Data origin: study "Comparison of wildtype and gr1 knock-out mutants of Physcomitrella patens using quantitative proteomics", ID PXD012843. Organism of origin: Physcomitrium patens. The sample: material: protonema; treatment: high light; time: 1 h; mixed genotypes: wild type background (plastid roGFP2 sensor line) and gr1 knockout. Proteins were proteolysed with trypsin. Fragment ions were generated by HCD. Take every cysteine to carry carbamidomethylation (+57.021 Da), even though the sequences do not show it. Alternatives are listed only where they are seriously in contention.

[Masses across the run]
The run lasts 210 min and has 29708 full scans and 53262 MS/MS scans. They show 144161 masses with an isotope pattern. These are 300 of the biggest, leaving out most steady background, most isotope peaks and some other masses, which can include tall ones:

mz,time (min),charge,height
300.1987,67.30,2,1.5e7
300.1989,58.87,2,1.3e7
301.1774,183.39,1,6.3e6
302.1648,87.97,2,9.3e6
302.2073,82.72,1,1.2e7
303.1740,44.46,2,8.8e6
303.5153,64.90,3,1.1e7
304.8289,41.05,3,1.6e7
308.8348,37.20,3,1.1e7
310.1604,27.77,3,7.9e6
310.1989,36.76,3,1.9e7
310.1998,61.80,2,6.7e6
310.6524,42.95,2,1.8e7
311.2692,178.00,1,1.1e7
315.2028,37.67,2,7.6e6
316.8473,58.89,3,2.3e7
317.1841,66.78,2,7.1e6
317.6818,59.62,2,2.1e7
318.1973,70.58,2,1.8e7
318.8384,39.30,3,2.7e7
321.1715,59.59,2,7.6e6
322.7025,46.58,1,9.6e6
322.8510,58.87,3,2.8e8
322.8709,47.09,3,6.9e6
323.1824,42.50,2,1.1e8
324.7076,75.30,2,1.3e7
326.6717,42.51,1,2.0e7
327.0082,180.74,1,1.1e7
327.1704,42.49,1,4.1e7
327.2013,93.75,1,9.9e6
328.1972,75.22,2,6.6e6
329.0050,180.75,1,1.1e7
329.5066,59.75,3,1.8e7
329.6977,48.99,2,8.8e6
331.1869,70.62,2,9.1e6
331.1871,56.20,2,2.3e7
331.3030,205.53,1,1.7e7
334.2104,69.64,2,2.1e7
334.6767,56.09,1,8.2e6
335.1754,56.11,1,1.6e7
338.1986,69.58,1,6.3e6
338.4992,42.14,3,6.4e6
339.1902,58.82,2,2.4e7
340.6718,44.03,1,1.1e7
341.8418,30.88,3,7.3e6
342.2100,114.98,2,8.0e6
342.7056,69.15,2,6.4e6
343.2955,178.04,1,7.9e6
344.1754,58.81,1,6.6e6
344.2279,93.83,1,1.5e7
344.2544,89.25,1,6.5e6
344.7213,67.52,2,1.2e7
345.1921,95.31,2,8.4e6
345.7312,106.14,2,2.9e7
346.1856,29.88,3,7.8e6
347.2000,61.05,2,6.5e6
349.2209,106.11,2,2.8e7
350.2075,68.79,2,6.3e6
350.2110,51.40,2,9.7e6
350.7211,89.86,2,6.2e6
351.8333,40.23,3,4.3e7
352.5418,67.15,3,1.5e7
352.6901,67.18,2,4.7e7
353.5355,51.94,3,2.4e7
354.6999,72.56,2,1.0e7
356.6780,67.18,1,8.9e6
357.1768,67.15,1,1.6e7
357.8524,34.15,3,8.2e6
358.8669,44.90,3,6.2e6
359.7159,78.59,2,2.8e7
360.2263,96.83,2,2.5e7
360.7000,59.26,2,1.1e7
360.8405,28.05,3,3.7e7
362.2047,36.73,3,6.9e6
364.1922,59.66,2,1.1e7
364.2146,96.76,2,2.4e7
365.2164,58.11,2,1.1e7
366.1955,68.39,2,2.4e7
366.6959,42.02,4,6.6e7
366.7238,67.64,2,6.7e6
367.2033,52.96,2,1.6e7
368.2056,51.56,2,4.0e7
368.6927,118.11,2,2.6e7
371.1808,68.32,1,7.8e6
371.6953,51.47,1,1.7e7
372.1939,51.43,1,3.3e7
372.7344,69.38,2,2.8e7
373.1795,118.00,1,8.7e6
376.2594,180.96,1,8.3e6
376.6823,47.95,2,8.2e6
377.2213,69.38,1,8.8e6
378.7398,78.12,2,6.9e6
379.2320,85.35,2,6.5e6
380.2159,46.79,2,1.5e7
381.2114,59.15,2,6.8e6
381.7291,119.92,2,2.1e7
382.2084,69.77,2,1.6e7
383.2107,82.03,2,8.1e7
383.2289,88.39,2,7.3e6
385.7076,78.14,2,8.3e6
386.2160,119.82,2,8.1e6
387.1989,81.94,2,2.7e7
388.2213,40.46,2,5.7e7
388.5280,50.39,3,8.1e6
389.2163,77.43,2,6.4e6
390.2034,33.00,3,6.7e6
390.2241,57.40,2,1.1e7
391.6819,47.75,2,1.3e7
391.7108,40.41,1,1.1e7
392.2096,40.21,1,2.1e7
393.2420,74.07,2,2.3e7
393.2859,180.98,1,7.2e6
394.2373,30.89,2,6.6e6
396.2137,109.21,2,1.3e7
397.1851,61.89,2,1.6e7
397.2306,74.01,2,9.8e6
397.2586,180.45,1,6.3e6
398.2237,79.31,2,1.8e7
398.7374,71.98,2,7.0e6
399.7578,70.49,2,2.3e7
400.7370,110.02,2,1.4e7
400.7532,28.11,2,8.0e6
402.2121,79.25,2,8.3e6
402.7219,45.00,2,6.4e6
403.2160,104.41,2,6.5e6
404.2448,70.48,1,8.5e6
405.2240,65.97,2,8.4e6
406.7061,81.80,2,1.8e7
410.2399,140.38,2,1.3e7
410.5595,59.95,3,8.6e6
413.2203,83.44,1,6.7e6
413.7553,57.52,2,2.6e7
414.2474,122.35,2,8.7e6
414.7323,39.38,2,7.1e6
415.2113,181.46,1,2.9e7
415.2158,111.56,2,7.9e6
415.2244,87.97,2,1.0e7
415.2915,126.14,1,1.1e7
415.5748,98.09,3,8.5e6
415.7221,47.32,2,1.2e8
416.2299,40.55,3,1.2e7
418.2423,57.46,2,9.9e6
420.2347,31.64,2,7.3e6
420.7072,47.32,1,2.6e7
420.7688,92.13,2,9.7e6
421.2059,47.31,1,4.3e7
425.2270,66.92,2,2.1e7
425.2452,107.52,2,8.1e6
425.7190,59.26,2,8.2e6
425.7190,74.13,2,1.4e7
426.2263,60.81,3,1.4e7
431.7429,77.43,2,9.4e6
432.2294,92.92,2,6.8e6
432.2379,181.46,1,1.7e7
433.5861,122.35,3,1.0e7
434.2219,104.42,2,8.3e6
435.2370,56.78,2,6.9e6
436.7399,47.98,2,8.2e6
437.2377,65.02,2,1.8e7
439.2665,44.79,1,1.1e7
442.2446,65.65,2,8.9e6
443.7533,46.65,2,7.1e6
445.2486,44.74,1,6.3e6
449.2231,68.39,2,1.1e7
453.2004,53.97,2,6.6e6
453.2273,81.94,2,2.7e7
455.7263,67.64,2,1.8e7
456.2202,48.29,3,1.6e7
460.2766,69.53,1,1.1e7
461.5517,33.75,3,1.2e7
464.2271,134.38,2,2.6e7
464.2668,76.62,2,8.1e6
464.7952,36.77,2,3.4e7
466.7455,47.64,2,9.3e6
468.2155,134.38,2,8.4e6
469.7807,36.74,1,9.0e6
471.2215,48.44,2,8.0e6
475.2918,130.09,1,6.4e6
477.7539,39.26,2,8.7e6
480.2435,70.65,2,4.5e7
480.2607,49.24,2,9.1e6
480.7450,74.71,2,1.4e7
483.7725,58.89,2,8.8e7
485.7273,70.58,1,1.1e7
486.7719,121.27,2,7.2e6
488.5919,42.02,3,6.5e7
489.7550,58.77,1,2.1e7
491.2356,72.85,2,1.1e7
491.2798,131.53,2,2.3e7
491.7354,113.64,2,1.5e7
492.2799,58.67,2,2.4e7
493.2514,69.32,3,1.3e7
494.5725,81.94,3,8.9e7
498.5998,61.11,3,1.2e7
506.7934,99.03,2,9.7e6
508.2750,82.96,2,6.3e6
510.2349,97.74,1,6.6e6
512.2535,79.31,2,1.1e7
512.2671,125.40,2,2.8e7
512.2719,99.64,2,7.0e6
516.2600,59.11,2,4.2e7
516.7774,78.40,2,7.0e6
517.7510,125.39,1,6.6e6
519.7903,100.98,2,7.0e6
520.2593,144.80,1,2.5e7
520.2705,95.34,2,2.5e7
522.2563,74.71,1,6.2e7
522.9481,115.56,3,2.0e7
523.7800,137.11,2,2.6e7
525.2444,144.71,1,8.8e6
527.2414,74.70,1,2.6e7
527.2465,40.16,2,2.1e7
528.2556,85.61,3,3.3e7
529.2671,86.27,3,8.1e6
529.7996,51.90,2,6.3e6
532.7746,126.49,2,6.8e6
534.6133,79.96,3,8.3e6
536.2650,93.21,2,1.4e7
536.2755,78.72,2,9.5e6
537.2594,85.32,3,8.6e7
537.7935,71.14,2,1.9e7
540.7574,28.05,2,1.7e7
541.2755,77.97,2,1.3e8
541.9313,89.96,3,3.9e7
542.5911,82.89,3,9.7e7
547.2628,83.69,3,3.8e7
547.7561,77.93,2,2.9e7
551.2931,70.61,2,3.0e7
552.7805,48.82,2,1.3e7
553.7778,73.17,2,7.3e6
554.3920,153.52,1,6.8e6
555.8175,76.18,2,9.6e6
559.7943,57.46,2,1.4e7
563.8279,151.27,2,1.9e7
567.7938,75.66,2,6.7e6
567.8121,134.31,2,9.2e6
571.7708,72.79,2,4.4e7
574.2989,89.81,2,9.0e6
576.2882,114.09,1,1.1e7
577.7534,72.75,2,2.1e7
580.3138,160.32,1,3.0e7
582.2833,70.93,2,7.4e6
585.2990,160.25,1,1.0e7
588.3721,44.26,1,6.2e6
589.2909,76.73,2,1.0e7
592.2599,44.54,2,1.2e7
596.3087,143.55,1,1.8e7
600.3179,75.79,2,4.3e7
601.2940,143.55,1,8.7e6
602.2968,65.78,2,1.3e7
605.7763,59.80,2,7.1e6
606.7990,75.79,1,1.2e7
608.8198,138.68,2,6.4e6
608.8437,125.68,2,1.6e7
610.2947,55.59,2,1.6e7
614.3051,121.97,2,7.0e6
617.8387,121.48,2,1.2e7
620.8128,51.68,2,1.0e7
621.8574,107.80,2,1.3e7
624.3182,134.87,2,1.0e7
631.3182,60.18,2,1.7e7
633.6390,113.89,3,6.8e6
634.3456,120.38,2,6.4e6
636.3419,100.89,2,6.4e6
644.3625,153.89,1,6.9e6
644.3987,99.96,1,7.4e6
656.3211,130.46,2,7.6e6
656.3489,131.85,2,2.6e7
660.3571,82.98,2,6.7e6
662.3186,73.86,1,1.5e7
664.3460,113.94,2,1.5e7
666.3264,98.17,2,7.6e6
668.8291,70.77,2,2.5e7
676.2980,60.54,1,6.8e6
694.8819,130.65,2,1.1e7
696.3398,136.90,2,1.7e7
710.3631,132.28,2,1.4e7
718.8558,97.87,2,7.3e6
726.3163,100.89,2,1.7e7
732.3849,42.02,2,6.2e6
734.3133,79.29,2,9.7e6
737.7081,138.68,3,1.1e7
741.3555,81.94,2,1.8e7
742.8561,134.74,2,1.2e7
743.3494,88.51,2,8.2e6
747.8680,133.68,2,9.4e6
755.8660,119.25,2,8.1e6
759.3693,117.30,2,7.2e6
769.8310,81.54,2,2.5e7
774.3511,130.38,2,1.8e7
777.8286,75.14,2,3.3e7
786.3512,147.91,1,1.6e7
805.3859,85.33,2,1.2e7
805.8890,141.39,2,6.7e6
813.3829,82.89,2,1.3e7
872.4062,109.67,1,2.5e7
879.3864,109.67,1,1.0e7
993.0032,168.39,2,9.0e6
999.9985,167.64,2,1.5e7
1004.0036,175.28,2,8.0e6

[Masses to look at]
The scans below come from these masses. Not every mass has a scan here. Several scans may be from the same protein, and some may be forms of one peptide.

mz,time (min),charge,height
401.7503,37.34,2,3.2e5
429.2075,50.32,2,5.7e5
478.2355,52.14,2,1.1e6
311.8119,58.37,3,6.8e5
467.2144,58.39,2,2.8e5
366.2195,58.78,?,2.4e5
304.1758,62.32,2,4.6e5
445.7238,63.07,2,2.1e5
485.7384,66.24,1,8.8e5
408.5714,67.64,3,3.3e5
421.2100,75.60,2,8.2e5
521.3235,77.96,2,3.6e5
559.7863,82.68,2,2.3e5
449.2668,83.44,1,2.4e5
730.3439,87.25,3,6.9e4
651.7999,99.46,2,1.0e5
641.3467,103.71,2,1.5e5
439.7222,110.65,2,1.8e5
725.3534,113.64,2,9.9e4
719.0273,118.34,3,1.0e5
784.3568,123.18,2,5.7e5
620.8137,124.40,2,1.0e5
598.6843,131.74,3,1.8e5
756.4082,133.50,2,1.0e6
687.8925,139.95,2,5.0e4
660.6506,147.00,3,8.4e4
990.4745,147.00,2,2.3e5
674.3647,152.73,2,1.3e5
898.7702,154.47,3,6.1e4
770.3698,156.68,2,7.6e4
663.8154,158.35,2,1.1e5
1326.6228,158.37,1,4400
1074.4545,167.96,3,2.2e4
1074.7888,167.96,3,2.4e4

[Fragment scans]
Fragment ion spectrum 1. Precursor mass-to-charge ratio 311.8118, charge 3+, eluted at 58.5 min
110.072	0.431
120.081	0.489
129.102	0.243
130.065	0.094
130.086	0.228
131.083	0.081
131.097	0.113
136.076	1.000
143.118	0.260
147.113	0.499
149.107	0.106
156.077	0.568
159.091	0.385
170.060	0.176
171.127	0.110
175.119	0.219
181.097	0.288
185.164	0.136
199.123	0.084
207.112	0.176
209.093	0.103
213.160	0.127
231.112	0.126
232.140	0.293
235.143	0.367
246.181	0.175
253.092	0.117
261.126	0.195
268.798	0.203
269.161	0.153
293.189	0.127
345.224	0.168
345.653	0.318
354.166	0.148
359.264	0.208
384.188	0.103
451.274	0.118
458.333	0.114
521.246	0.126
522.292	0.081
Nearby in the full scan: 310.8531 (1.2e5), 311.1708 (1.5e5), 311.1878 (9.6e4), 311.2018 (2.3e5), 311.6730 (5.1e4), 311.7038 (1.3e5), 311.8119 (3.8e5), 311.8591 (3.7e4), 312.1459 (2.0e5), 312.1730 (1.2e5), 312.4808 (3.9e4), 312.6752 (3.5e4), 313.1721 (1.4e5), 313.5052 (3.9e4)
Peptide call: EPWHDIH
Confidence: 99%
Close rivals: none close
Annotated peaks: 110.072 [immonium H] | 156.077 [y1] | 159.091 [immonium W] | 209.093 [b2-H2O] | 261.126 [y4^2] | 268.798 [y6^3] | 269.161 [y2] | 354.166 [y5^2] | 384.188 [y3] | 521.246 [y4]

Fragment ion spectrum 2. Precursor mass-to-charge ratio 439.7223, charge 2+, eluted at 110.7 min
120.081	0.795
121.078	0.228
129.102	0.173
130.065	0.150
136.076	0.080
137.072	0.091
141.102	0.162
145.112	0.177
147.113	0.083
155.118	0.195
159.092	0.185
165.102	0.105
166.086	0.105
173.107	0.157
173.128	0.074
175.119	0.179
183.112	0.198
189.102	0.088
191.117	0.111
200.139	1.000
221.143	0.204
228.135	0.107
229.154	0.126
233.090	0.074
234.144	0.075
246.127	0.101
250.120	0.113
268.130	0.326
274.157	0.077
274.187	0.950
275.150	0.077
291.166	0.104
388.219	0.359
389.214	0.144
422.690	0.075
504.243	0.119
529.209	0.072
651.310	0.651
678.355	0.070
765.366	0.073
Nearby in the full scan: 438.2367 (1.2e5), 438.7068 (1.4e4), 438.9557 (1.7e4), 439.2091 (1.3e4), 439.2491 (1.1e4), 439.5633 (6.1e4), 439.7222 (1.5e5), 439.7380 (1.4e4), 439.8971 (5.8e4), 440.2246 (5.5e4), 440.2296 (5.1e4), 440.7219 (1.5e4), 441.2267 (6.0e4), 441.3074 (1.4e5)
Peptide call: NIFDDVR
Confidence: 99%
Close rivals: none close
Annotated peaks: 120.081 [immonium F] | 175.119 [y1] | 200.139 [a2] | 228.135 [b2] | 274.187 [y2] | 389.214 [y3] | 504.243 [y4] | 651.310 [y5]

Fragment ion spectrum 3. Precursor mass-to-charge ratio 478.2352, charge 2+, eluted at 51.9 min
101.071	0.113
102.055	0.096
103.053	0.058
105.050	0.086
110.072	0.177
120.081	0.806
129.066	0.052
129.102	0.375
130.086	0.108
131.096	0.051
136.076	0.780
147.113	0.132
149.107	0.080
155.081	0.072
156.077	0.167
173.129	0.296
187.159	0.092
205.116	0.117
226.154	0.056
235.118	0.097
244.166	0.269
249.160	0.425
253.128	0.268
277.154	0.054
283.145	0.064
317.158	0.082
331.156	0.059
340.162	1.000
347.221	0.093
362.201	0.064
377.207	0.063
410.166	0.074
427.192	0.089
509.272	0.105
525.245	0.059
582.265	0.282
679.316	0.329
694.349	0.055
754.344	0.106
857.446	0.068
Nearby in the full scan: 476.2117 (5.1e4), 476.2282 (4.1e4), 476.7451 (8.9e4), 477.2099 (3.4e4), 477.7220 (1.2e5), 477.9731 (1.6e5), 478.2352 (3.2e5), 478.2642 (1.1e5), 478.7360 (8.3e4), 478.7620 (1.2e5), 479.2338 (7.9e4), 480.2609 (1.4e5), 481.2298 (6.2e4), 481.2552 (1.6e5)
Peptide call: YLPGGTNPH
Confidence: 99%
Close rivals: none close
Annotated peaks: 110.072 [immonium H] | 136.076 [immonium Y] | 155.081 [int. PG] | 156.077 [y1] | 235.118 [y2-H2O] | 249.160 [a2] | 253.128 [y2] | 277.154 [b2] | 331.156 [y7-H2O^2] | 340.162 [y7^2] | 427.192 [int. PGGTN] | 525.245 [y5] | 582.265 [y6] | 679.316 [y7]

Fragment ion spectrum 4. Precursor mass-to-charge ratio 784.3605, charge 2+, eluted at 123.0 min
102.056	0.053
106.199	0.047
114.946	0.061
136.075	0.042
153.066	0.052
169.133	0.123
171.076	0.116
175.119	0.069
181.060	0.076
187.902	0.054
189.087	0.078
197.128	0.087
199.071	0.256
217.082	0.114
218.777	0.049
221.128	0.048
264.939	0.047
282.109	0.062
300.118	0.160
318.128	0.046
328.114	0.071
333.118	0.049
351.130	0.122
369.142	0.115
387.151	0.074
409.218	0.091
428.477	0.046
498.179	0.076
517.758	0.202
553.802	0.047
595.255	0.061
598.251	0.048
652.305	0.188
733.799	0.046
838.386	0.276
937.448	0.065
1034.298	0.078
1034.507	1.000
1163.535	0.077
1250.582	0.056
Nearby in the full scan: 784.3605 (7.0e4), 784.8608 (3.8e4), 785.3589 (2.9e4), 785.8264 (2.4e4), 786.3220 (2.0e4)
Peptide call: ESTSEPVWNESFR
Confidence: 90%
Close rivals: none close
Annotated peaks: 102.056 [a1] | 169.133 [int. PV-CO] | 175.119 [y1] | 189.087 [a2] | 197.128 [int. PV] | 199.071 [b2-H2O] | 217.082 [b2] | 300.118 [b3-H2O] | 318.128 [b3] | 387.151 [b4-H2O] | 409.218 [y3] | 517.758 [y8^2] | 652.305 [y5] | 838.386 [y6] | 937.448 [y7] | 1034.507 [y8] | 1163.535 [y9] | 1250.582 [y10]

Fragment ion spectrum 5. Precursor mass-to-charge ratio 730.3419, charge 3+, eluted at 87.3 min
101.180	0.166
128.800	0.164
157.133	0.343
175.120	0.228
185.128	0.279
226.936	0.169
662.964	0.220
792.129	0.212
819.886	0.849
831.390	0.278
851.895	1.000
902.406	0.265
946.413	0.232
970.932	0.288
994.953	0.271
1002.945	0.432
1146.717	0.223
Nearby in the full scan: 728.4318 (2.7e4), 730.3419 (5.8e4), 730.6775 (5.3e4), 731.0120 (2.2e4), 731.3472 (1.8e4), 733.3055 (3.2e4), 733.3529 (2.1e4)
Peptide call: LANSTPM[+15.9949]NELRDPEEDSVR
Confidence: 90%
Close rivals: none close
Annotated peaks: 157.133 [a2] | 175.120 [y1] | 185.128 [b2] | 819.886 [y14-CH4SO^2] | 831.390 [y7] | 851.895 [y14^2] | 902.406 [y15^2] | 946.413 [y8] | 1002.945 [y17^2]

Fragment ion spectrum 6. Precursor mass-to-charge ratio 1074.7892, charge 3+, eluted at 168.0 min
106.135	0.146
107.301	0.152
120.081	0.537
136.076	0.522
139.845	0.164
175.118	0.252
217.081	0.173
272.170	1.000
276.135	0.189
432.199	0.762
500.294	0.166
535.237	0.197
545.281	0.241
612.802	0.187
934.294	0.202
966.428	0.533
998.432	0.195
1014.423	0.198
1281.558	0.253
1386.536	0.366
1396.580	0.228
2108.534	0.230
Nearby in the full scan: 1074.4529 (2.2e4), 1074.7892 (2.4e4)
Peptide call: DGLMATHDEDTEAYFQDSEVNCFLCPR as its M+2 isotope
Confidence: 90%
Close rivals: none close
Annotated peaks: 120.081 [immonium F] | 136.076 [immonium Y] | 175.118 [y1] | 217.081 [int. DT] | 272.170 [y2] | 432.199 [y3] | 545.281 [y4] | 966.428 [y7] | 1281.558 [y10] | 1386.536 [b13] | 1396.580 [y11]

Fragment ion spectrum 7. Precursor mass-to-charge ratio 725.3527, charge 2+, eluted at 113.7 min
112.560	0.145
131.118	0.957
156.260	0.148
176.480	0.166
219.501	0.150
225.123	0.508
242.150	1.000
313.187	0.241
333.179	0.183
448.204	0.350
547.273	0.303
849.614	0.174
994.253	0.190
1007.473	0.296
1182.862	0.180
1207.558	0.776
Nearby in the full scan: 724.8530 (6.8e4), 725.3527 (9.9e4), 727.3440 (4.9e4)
Peptide call: LQAETDMIVDADK as its M+1 isotope
Confidence: 99%
Close rivals: none close
Annotated peaks: 225.123 [b2-NH3] | 242.150 [b2] | 313.187 [b3] | 333.179 [y3] | 448.204 [y4] | 547.273 [y5] | 1007.473 [y9] | 1207.558 [y11]

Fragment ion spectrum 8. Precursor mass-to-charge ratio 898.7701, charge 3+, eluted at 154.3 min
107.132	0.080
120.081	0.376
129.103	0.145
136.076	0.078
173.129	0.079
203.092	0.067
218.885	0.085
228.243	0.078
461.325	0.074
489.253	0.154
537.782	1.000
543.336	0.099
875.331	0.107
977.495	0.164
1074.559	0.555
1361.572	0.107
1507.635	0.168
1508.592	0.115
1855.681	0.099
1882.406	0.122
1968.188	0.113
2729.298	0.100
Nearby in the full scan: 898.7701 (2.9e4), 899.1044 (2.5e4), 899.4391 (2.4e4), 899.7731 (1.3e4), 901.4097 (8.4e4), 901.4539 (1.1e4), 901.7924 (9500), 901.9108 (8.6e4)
Peptide call: VTLYQDAHMEDGFLPPIYQSGGQK
Confidence: 60%
Close rivals: none of these [40%]
Annotated peaks: 120.081 [immonium F] | 129.103 [y1-H2O] | 136.076 [immonium Y] | 173.129 [a2] | 489.253 [y9^2] | 537.782 [y10^2] | 977.495 [y9] | 1074.559 [y10] | 1507.635 [b13]

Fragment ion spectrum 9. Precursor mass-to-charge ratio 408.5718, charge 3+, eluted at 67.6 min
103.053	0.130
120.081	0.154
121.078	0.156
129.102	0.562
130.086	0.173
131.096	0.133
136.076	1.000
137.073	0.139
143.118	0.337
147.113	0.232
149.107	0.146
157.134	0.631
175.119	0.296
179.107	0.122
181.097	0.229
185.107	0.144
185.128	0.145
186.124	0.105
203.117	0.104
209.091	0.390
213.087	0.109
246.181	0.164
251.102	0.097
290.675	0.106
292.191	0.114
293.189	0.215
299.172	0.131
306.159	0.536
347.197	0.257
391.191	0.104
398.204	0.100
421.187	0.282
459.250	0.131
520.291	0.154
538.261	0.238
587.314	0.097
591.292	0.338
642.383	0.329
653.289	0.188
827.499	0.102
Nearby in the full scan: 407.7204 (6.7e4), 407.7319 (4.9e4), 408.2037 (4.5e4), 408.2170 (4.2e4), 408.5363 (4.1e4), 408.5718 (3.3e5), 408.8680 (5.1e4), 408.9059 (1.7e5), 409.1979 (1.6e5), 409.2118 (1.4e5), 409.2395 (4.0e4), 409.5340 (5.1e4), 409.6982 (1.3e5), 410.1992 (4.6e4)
Peptide call: ALPDGKPIGEVK
Confidence: 90%
Close rivals: none close
Annotated peaks: 129.102 [y1-H2O] | 130.086 [y1-NH3] | 147.113 [y1] | 157.134 [a2] | 179.107 [y3-H2O^2] | 185.128 [b2] | 246.181 [y2] | 347.197 [y10^3] | 398.204 [int. PDGK] | 520.291 [y10^2] | 642.383 [y6] | 827.499 [y8]

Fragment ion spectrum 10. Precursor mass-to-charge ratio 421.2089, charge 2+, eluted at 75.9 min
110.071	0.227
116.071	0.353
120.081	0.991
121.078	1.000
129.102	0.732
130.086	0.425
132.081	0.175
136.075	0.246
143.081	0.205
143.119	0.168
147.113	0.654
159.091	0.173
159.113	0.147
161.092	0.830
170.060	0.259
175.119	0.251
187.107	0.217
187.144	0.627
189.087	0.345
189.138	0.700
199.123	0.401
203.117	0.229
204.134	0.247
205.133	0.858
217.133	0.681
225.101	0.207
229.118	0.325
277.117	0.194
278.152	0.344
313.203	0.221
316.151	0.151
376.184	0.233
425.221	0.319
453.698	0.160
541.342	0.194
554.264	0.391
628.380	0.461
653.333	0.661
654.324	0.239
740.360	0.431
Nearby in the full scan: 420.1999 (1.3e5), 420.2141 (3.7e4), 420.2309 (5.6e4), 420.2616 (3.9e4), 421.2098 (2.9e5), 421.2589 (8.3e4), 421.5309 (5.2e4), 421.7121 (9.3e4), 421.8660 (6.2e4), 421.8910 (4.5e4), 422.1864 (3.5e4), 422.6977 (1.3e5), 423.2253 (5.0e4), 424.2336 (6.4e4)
Peptide call: TSVEFMK
Confidence: 99%
Close rivals: none close
Annotated peaks: 120.081 [immonium F] | 129.102 [y1-H2O] | 130.086 [y1-NH3] | 147.113 [y1] | 161.092 [a2] | 189.087 [b2] | 278.152 [y2] | 316.151 [int. SVE] | 376.184 [int. VEF] | 425.221 [y3] | 554.264 [y4] | 653.333 [y5] | 740.360 [y6]

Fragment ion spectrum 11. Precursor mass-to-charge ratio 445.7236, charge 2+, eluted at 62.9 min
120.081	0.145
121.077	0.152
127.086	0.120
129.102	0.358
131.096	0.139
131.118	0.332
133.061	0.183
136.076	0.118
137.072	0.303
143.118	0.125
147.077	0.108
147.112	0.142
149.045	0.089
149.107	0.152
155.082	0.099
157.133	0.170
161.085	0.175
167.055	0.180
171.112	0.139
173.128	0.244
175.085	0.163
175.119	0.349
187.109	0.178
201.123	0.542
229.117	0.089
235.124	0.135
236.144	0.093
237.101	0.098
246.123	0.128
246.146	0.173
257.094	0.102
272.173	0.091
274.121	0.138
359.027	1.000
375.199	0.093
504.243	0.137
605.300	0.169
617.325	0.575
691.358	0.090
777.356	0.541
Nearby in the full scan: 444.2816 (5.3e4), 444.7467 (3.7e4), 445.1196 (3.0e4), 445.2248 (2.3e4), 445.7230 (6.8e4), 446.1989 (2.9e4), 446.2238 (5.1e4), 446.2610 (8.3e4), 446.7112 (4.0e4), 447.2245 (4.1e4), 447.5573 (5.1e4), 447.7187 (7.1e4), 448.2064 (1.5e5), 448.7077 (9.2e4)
Peptide call: ICLEAER
Confidence: 99%
Close rivals: none close
Annotated peaks: 175.119 [y1] | 274.121 [b2] | 375.199 [y3] | 504.243 [y4] | 617.325 [y5] | 777.356 [y6]

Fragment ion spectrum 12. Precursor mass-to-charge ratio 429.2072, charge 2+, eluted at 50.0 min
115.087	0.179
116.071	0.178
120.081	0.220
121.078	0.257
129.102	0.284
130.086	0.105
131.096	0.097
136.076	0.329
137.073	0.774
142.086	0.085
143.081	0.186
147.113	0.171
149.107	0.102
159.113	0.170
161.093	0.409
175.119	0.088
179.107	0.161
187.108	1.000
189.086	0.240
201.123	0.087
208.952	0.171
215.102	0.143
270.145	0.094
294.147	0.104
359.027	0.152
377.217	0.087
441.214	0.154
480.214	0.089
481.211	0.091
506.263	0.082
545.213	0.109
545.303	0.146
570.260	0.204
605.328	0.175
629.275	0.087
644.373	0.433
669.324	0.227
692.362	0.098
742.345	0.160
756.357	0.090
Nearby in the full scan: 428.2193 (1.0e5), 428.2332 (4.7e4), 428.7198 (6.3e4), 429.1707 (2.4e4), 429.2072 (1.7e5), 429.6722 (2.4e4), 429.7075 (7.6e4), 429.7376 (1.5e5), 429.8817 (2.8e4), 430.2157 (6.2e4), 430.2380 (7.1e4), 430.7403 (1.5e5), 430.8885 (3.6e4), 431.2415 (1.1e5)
Compared with scan 10, the neutral mass is about 16.00 Da heavier. Shared peaks include scan 10's b2 and y1. Shifted by that mass: scan 10's y2 to 294.147, y3 to 441.214, y4 to 570.260, y5 to 669.324, y6 to 756.357.
Peptide call: TSVEFM[+15.9949]K
Confidence: 99%
Close rivals: none close
Annotated peaks: 120.081 [immonium F] | 129.102 [y1-H2O] | 130.086 [y1-NH3] | 147.113 [y1] | 161.093 [a2] | 189.086 [b2] | 270.145 [b3-H2O] | 294.147 [y2] | 377.217 [y3-CH4SO] | 441.214 [y3] | 506.263 [y4-CH4SO] | 570.260 [y4] | 605.328 [y5-CH4SO] | 669.324 [y5] | 692.362 [y6-CH4SO] | 756.357 [y6]

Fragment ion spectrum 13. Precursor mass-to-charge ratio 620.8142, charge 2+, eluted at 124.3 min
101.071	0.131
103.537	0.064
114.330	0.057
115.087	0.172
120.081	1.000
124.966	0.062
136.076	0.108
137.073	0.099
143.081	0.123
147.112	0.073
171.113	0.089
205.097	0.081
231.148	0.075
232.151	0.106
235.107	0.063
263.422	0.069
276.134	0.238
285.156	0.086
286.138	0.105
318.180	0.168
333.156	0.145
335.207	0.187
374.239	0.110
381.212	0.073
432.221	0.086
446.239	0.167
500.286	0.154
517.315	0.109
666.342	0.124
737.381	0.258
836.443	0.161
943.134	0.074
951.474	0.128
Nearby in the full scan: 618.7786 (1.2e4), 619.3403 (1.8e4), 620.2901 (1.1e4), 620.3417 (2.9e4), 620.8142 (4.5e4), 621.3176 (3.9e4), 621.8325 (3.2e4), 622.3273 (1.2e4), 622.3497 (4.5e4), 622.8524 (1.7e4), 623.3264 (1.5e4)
Peptide call: AAFDVAYENIK
Confidence: 99%
Close rivals: none close
Annotated peaks: 115.087 [a2] | 120.081 [immonium F] | 136.076 [immonium Y] | 143.081 [b2] | 147.112 [y1] | 171.113 [int. VA] | 235.107 [int. AY] | 286.138 [int. DVA] | 374.239 [y3] | 666.342 [y5] | 737.381 [y6] | 836.443 [y7] | 951.474 [y8]

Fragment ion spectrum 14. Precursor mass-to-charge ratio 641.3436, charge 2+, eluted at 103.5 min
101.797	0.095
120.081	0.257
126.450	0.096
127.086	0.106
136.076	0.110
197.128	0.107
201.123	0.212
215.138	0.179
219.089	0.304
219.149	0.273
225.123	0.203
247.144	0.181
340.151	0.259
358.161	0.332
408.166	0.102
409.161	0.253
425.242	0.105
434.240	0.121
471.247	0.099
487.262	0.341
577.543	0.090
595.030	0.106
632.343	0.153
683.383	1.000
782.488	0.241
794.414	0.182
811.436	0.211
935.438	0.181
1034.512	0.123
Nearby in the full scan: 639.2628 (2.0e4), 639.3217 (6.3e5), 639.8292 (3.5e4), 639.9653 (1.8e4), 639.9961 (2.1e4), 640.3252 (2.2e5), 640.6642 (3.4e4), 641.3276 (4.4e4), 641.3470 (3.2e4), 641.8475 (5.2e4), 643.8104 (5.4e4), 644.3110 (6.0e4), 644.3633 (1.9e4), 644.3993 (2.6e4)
Peptide call: ELDIQPVPSQR
Confidence: 90%
Close rivals: none close
Annotated peaks: 197.128 [int. PV] | 215.138 [a2] | 225.123 [b2-H2O] | 340.151 [b3-H2O] | 358.161 [b3] | 471.247 [b4] | 487.262 [y4] | 632.343 [p-H2O^2] | 683.383 [y6] | 794.414 [y7-NH3] | 811.436 [y7]

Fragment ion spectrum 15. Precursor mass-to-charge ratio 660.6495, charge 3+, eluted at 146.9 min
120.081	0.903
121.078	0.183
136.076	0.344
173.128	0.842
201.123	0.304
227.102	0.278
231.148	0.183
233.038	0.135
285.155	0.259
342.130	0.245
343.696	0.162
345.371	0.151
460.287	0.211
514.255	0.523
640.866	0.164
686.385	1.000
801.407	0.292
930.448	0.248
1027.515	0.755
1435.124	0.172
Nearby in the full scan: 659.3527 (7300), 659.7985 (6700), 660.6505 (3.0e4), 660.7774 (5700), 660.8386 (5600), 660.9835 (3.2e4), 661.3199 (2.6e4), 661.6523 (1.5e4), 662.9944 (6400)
Peptide call: SIDAGAAYGFPEDPETIAR
Confidence: 90%
Close rivals: none close
Annotated peaks: 120.081 [immonium F] | 136.076 [immonium Y] | 173.128 [a2] | 201.123 [b2] | 227.102 [int. PE] | 342.130 [int. PED] | 343.696 [y6^2] | 460.287 [y4] | 514.255 [y9^2] | 686.385 [y6] | 801.407 [y7] | 930.448 [y8] | 1027.515 [y9]

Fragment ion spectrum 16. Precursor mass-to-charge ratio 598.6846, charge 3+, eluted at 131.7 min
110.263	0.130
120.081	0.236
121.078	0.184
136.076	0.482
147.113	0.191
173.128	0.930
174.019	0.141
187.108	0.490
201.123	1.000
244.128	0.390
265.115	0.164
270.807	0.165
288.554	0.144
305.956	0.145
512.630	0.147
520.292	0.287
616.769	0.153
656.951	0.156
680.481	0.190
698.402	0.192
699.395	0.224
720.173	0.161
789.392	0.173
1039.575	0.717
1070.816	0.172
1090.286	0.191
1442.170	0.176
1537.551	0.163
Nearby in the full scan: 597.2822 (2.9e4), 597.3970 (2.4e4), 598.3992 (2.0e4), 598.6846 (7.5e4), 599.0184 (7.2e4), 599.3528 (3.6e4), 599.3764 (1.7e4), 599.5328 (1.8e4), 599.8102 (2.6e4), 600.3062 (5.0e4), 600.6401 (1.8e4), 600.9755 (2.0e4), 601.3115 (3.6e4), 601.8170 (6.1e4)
Peptide call: SLVVTAALPDGKPIGEVK
Confidence: 60%
Close rivals: none of these [40%]
Annotated peaks: 147.113 [y1] | 173.128 [a2] | 201.123 [b2] | 244.128 [int. TAA] | 520.292 [y10^2] | 698.402 [y14^2] | 1039.575 [y10]

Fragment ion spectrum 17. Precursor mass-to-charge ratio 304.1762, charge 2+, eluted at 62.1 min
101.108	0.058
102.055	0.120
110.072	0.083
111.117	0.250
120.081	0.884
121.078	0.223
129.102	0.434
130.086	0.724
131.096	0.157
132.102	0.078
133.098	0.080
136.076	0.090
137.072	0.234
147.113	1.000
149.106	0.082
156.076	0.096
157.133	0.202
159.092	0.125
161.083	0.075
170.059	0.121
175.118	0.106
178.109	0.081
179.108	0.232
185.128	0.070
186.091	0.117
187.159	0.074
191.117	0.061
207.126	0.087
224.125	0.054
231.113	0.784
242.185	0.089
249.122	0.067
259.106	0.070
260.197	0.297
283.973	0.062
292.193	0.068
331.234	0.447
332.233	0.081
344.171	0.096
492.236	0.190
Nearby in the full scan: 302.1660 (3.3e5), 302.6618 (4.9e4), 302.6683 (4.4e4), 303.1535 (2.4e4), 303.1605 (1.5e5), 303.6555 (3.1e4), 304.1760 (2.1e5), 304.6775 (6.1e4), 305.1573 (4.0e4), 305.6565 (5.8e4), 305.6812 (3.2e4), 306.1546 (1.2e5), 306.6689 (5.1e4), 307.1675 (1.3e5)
Peptide call: no confident match

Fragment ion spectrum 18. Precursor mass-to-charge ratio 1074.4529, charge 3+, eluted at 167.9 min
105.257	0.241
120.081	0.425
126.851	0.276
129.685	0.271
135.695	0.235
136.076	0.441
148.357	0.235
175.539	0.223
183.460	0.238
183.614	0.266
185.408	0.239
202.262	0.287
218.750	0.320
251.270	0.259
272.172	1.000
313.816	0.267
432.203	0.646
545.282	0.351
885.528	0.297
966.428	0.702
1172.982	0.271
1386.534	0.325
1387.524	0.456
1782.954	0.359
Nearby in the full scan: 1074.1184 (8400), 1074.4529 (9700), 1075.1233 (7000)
Peptide call: DGLMATHDEDTEAYFQDSEVNCFLCPR as its M+1 isotope
Confidence: 60%
Close rivals: none of these [40%]
Annotated peaks: 120.081 [immonium F] | 136.076 [immonium Y] | 272.172 [y2] | 432.203 [y3] | 545.282 [y4] | 966.428 [y7]

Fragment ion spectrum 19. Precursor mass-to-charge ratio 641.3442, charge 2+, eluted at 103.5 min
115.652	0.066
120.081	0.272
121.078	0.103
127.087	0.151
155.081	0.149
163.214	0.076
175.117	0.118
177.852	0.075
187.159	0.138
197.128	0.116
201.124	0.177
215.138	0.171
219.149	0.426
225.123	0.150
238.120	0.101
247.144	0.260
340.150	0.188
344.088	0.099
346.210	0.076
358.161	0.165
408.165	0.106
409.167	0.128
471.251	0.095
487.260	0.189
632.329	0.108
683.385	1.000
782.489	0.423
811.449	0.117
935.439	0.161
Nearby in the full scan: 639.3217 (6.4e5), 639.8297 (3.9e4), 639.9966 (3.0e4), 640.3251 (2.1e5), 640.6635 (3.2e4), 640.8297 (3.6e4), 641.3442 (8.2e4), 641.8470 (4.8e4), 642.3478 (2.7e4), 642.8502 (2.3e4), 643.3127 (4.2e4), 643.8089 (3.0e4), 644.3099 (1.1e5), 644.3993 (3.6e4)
Same precursor as scan 14 and at about the same time. Recurring here: scan 14's b3, b4, y4, y6 and y7.
Peptide call: ELDIQPVPSQR
Confidence: 99%
Close rivals: none close
Annotated peaks: 175.117 [y1] | 197.128 [int. PV] | 215.138 [a2] | 225.123 [b2-H2O] | 340.150 [b3-H2O] | 358.161 [b3] | 471.251 [b4] | 487.260 [y4] | 632.329 [p-H2O^2] | 683.385 [y6] | 811.449 [y7]

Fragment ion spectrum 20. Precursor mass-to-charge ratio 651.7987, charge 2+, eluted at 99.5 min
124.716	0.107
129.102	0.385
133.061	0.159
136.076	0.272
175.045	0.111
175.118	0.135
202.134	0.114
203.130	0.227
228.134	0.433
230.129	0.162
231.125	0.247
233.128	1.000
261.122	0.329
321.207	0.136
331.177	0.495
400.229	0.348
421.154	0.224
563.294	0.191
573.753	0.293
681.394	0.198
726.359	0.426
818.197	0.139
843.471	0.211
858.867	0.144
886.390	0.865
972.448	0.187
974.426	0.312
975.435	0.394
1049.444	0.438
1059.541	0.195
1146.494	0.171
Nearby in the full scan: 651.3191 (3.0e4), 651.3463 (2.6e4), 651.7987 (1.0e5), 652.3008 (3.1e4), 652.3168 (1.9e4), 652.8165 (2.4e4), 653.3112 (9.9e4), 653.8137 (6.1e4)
Peptide call: GVPYCYYPQR
Confidence: 99%
Close rivals: none close
Annotated peaks: 129.102 [a2] | 136.076 [immonium Y] | 175.118 [y1] | 400.229 [y3] | 421.154 [int. PYC] | 563.294 [y4] | 573.753 [y8^2] | 726.359 [y5] | 886.390 [y6] | 1049.444 [y7] | 1146.494 [y8]

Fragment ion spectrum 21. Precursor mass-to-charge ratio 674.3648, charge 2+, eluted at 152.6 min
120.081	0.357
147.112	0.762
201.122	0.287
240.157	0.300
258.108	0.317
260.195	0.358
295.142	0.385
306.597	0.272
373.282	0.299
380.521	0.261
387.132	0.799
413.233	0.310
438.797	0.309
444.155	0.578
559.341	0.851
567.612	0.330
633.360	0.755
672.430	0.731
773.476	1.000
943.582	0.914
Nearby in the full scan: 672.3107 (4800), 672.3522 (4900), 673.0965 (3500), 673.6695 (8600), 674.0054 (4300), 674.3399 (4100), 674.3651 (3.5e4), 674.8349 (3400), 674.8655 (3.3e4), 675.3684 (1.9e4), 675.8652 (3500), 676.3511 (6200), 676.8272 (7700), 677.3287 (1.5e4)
Peptide call: EGAM[+15.9949]GLTLGELLK
Confidence: 99%
Close rivals: none close
Annotated peaks: 147.112 [y1] | 258.108 [b3] | 260.195 [y2] | 373.282 [y3] | 387.132 [b4-H2O] | 444.155 [b5-H2O] | 559.341 [y5] | 672.430 [y6] | 773.476 [y7] | 943.582 [y9]

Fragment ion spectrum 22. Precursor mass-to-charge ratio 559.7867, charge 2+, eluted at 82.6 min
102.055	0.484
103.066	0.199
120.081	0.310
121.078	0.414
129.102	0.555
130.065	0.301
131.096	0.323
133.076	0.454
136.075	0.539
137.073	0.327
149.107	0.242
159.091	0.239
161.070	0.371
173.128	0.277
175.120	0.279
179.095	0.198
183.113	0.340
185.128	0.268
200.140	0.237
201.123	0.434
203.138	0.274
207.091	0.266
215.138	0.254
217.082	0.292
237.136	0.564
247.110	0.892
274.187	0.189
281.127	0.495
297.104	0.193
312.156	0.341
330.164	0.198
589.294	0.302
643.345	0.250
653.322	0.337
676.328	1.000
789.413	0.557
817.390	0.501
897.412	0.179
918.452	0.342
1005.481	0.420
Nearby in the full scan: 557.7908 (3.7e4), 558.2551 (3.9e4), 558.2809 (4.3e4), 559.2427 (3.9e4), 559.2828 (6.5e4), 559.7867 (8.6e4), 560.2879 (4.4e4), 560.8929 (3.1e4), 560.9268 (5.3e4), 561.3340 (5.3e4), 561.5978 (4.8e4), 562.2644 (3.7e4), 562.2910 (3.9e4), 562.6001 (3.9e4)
Peptide call: LSELSADEVR
Confidence: 99%
Close rivals: none close
Annotated peaks: 102.055 [immonium E] | 173.128 [a2] | 175.120 [y1] | 183.113 [b2-H2O] | 201.123 [b2] | 274.187 [y2] | 312.156 [b3-H2O] | 330.164 [b3] | 589.294 [y5] | 676.328 [y6] | 789.413 [y7] | 918.452 [y8] | 1005.481 [y9]

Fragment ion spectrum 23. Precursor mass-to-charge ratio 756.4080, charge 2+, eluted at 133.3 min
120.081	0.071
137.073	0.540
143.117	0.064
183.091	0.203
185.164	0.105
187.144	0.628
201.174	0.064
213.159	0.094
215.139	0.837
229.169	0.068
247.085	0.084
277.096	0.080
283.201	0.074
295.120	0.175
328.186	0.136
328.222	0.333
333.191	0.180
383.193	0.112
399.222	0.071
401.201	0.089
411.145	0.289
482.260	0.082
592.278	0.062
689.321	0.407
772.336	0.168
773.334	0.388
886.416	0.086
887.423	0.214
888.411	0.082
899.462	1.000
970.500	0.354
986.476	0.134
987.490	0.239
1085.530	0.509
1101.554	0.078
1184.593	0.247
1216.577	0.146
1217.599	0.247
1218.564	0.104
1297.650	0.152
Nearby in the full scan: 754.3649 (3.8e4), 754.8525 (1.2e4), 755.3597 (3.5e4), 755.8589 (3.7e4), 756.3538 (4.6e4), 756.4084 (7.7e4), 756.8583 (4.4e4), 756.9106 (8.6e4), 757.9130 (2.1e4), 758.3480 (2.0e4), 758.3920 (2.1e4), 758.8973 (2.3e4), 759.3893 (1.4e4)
Peptide call: TIIVDAPLPGSDTGR
Confidence: 99%
Close rivals: none close
Annotated peaks: 185.164 [int. IV-CO] | 187.144 [a2] | 213.159 [int. IV] | 215.139 [b2] | 328.186 [int. IVD] | 328.222 [b3] | 333.191 [y3] | 383.193 [int. VDAP] | 399.222 [int. IVDA] | 592.278 [y6] | 689.321 [y7] | 899.462 [y9] | 970.500 [y10] | 1085.530 [y11] | 1184.593 [y12] | 1297.650 [y13]

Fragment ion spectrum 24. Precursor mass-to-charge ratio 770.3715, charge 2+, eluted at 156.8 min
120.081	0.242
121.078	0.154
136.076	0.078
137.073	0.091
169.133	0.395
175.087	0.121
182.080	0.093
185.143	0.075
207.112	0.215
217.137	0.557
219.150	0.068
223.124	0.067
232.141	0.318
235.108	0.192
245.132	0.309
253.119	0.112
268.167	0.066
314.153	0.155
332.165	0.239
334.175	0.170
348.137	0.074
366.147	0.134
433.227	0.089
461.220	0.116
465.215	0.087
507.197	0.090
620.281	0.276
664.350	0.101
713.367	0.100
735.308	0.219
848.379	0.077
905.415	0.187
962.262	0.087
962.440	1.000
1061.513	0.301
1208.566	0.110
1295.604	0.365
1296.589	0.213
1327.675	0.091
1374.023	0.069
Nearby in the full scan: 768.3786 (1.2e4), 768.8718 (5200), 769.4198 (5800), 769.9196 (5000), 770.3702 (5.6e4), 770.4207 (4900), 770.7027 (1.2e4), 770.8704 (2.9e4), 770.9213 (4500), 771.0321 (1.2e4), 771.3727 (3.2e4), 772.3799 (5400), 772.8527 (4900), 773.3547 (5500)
Peptide call: IMSFVGGIDLCDGR
Confidence: 99%
Close rivals: none close
Annotated peaks: 120.081 [immonium F] | 207.112 [int. SF-CO] | 217.137 [a2] | 232.141 [y2] | 235.108 [int. SF] | 245.132 [b2] | 314.153 [b3-H2O] | 332.165 [b3] | 334.175 [int. SFV] | 348.137 [int. MSF-H2O] | 366.147 [int. MSF] | 461.220 [b4-H2O] | 465.215 [int. MSFV] | 507.197 [y4] | 620.281 [y5] | 735.308 [y6] | 905.415 [y8] | 962.440 [y9] | 1061.513 [y10] | 1208.566 [y11] | 1295.604 [y12]

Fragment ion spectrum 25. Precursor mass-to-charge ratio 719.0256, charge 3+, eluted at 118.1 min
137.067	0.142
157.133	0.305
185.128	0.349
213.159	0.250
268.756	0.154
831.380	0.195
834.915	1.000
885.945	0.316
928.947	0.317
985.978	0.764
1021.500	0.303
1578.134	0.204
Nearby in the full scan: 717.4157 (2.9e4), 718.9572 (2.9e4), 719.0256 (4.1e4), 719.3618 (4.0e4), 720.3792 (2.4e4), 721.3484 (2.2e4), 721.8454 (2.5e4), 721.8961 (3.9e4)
Peptide call: LANSTPLNELRDPEEDSVR
Confidence: 90%
Close rivals: none close
Annotated peaks: 157.133 [a2] | 185.128 [b2] | 831.380 [y7] | 834.915 [y14^2] | 928.947 [y16^2] | 985.978 [y17^2] | 1021.500 [y18^2]

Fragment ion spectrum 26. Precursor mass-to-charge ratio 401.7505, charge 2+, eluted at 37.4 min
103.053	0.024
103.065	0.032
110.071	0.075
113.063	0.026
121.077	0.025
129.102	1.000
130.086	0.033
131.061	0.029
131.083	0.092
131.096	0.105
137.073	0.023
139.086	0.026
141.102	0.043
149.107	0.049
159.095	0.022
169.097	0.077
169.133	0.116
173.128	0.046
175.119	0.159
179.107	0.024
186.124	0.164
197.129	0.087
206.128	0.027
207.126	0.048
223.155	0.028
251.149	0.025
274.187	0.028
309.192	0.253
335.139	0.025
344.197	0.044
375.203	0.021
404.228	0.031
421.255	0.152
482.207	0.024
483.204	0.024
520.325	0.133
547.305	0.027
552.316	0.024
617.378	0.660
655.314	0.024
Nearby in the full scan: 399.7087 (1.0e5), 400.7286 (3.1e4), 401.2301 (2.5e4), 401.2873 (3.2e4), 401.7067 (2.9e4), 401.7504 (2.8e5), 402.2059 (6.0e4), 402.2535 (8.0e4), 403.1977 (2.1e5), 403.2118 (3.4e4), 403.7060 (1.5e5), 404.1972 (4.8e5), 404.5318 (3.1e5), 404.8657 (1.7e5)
Peptide call: GKPVFVR
Confidence: 99%
Close rivals: none close
Annotated peaks: 169.097 [b2-NH3] | 169.133 [int. PV-CO] | 175.119 [y1] | 186.124 [b2] | 197.129 [int. PV] | 274.187 [y2] | 309.192 [y5^2] | 344.197 [int. PVF] | 404.228 [y3-NH3] | 421.255 [y3] | 520.325 [y4] | 617.378 [y5]

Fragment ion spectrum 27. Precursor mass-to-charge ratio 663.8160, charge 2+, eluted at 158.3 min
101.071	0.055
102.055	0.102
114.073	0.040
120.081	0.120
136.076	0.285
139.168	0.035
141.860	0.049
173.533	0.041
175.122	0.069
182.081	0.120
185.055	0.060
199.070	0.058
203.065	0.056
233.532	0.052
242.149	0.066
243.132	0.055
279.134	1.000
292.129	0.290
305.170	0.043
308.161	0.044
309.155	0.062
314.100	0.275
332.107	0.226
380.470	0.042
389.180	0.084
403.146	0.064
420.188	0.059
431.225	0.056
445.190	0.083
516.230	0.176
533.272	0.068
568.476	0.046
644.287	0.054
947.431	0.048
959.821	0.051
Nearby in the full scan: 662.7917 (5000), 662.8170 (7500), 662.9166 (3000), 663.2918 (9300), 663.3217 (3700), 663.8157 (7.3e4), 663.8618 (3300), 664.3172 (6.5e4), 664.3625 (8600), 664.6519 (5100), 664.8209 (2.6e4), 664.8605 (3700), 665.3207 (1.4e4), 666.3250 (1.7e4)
Peptide call: DSEIAIGAYQPY
Confidence: 99%
Close rivals: none close
Annotated peaks: 101.071 [immonium Q] | 102.055 [immonium E] | 136.076 [immonium Y] | 182.081 [y1] | 185.055 [b2-H2O] | 203.065 [b2] | 242.149 [int. AIG] | 243.132 [int. EI] | 279.134 [y2] | 292.129 [int. YQ] | 314.100 [b3-H2O] | 332.107 [b3] | 389.180 [y3-H2O] | 420.188 [int. GAYQ] | 445.190 [b4] | 516.230 [b5]

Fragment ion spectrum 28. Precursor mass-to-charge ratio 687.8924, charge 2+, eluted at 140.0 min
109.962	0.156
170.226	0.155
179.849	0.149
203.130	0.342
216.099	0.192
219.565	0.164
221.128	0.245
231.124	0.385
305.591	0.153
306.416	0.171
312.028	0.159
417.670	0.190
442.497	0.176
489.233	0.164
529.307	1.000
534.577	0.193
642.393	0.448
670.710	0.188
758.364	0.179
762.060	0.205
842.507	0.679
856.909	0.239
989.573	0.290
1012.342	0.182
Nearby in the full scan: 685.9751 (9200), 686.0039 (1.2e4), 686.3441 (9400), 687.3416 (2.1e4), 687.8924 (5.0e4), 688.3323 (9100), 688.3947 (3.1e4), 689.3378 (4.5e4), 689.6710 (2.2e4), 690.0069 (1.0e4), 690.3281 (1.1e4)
Peptide call: VANTFTVIPISGR
Confidence: 90%
Close rivals: none close
Annotated peaks: 529.307 [y5] | 642.393 [y6] | 842.507 [y8] | 989.573 [y9]

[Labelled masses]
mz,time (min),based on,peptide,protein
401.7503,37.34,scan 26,GKPVFVR,"Cytochrome b-c1 complex subunit Rieske, mitochondrial (A0A2K1IIJ4)"
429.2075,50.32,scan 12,TSVEFM[+15.9949]K,Phospholipase D (A9S9E2)
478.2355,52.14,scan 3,YLPGGTNPH,Germin-like protein (A0A7I3ZHZ8)
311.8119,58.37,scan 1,EPWHDIH,Phospholipase D (A9S9E2)
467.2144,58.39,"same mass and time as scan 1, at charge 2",EPWHDIH,Phospholipase D (A9S9E2)
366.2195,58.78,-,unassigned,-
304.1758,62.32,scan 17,unassigned,-
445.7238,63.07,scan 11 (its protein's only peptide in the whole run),ICLEAER,UspA domain-containing protein (A0A2K1L0G9) (rests on one peptide)
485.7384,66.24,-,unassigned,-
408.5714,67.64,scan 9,ALPDGKPIGEVK,Nar2;2
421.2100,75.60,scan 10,TSVEFMK,Phospholipase D (A9S9E2)
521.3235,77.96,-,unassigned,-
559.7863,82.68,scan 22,LSELSADEVR,histidinol dehydrogenase (A0A7I4FI33)
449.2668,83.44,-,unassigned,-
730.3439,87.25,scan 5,LANSTPM[+15.9949]NELRDPEEDSVR,"Cytochrome b-c1 complex subunit Rieske, mitochondrial (A0A2K1IIJ4)"
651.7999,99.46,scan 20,GVPYCYYPQR,Phospholipase D (A9S9E2)
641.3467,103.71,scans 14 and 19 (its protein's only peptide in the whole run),ELDIQPVPSQR,Uncharacterized protein (A0A7I4E0H5) (rests on one peptide)
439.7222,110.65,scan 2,NIFDDVR,Uncharacterized protein (A0A2K1K050)
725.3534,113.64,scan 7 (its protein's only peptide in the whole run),LQAETDMIVDADK as its M+1 isotope,UspA domain-containing protein (A0A2K1L0G9) (rests on one peptide)
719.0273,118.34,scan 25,LANSTPLNELRDPEEDSVR,"a variant or close relative of Cytochrome b-c1 complex subunit Rieske, mitochondrial (A0A2K1IIJ4)"
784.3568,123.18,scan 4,ESTSEPVWNESFR,Phospholipase D (A9S9E2)
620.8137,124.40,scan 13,AAFDVAYENIK,histidinol dehydrogenase (A0A7I4FI33)
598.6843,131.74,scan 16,SLVVTAALPDGKPIGEVK (uncertain),"Nar2;2, if the peptide is right"
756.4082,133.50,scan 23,TIIVDAPLPGSDTGR,Phospholipase D (A9S9E2)
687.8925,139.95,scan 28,VANTFTVIPISGR,Nar2;2
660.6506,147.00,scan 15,SIDAGAAYGFPEDPETIAR,Phospholipase D (A9S9E2)
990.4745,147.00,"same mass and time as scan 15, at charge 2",SIDAGAAYGFPEDPETIAR,Phospholipase D (A9S9E2)
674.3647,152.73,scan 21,EGAM[+15.9949]GLTLGELLK,Phospholipase D (A9S9E2)
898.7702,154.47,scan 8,VTLYQDAHMEDGFLPPIYQSGGQK (uncertain),"Phospholipase D (A9S9E2), if the peptide is right"
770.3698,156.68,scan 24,IMSFVGGIDLCDGR,Phospholipase D (A9S9E2)
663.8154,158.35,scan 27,DSEIAIGAYQPY,Phospholipase D (A9S9E2)
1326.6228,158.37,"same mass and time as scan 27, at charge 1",DSEIAIGAYQPY,Phospholipase D (A9S9E2)
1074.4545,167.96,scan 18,DGLMATHDEDTEAYFQDSEVNCFLCPR as its M+1 isotope (uncertain),"Phospholipase D (A9S9E2), if the peptide is right"
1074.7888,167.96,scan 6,DGLMATHDEDTEAYFQDSEVNCFLCPR as its M+2 isotope,Phospholipase D (A9S9E2)

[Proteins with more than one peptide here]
- Scans 1, 4, 6, 10, 12, 15, 20, 21, 23, 24 and 27: 10 peptides of Phospholipase D (LOC112287898, A9S9E2). These scans cover residues 70-82, 167-176, 247-259, 277-283, 285-311, 335-349, 352-365, 402-408, 467-485 and 684-695 of its 804 residues. Scans 8 and 18 may belong here too.
- Scans 5, 25 and 26: 3 peptides of Cytochrome b-c1 complex subunit Rieske, mitochondrial (LOC112276141, A0A2K1IIJ4) or of its close relatives.
- Scans 7 and 11: 2 peptides of UspA domain-containing protein (LOC112278649, A0A2K1L0G9). These scans cover residues 119-125 and 201-213 of its 216 residues.
- Scans 9 and 28: 2 peptides of High-affinity nitrate transporter (Nar2;2, Q4LEX2). These scans cover residues 42-53 and 158-170 of its 206 residues. Scan 16 may belong here too.
- Scans 13 and 22: 2 peptides of histidinol dehydrogenase (LOC112277420, A0A7I4FI33). These scans cover residues 89-98 and 163-173 of its 532 residues.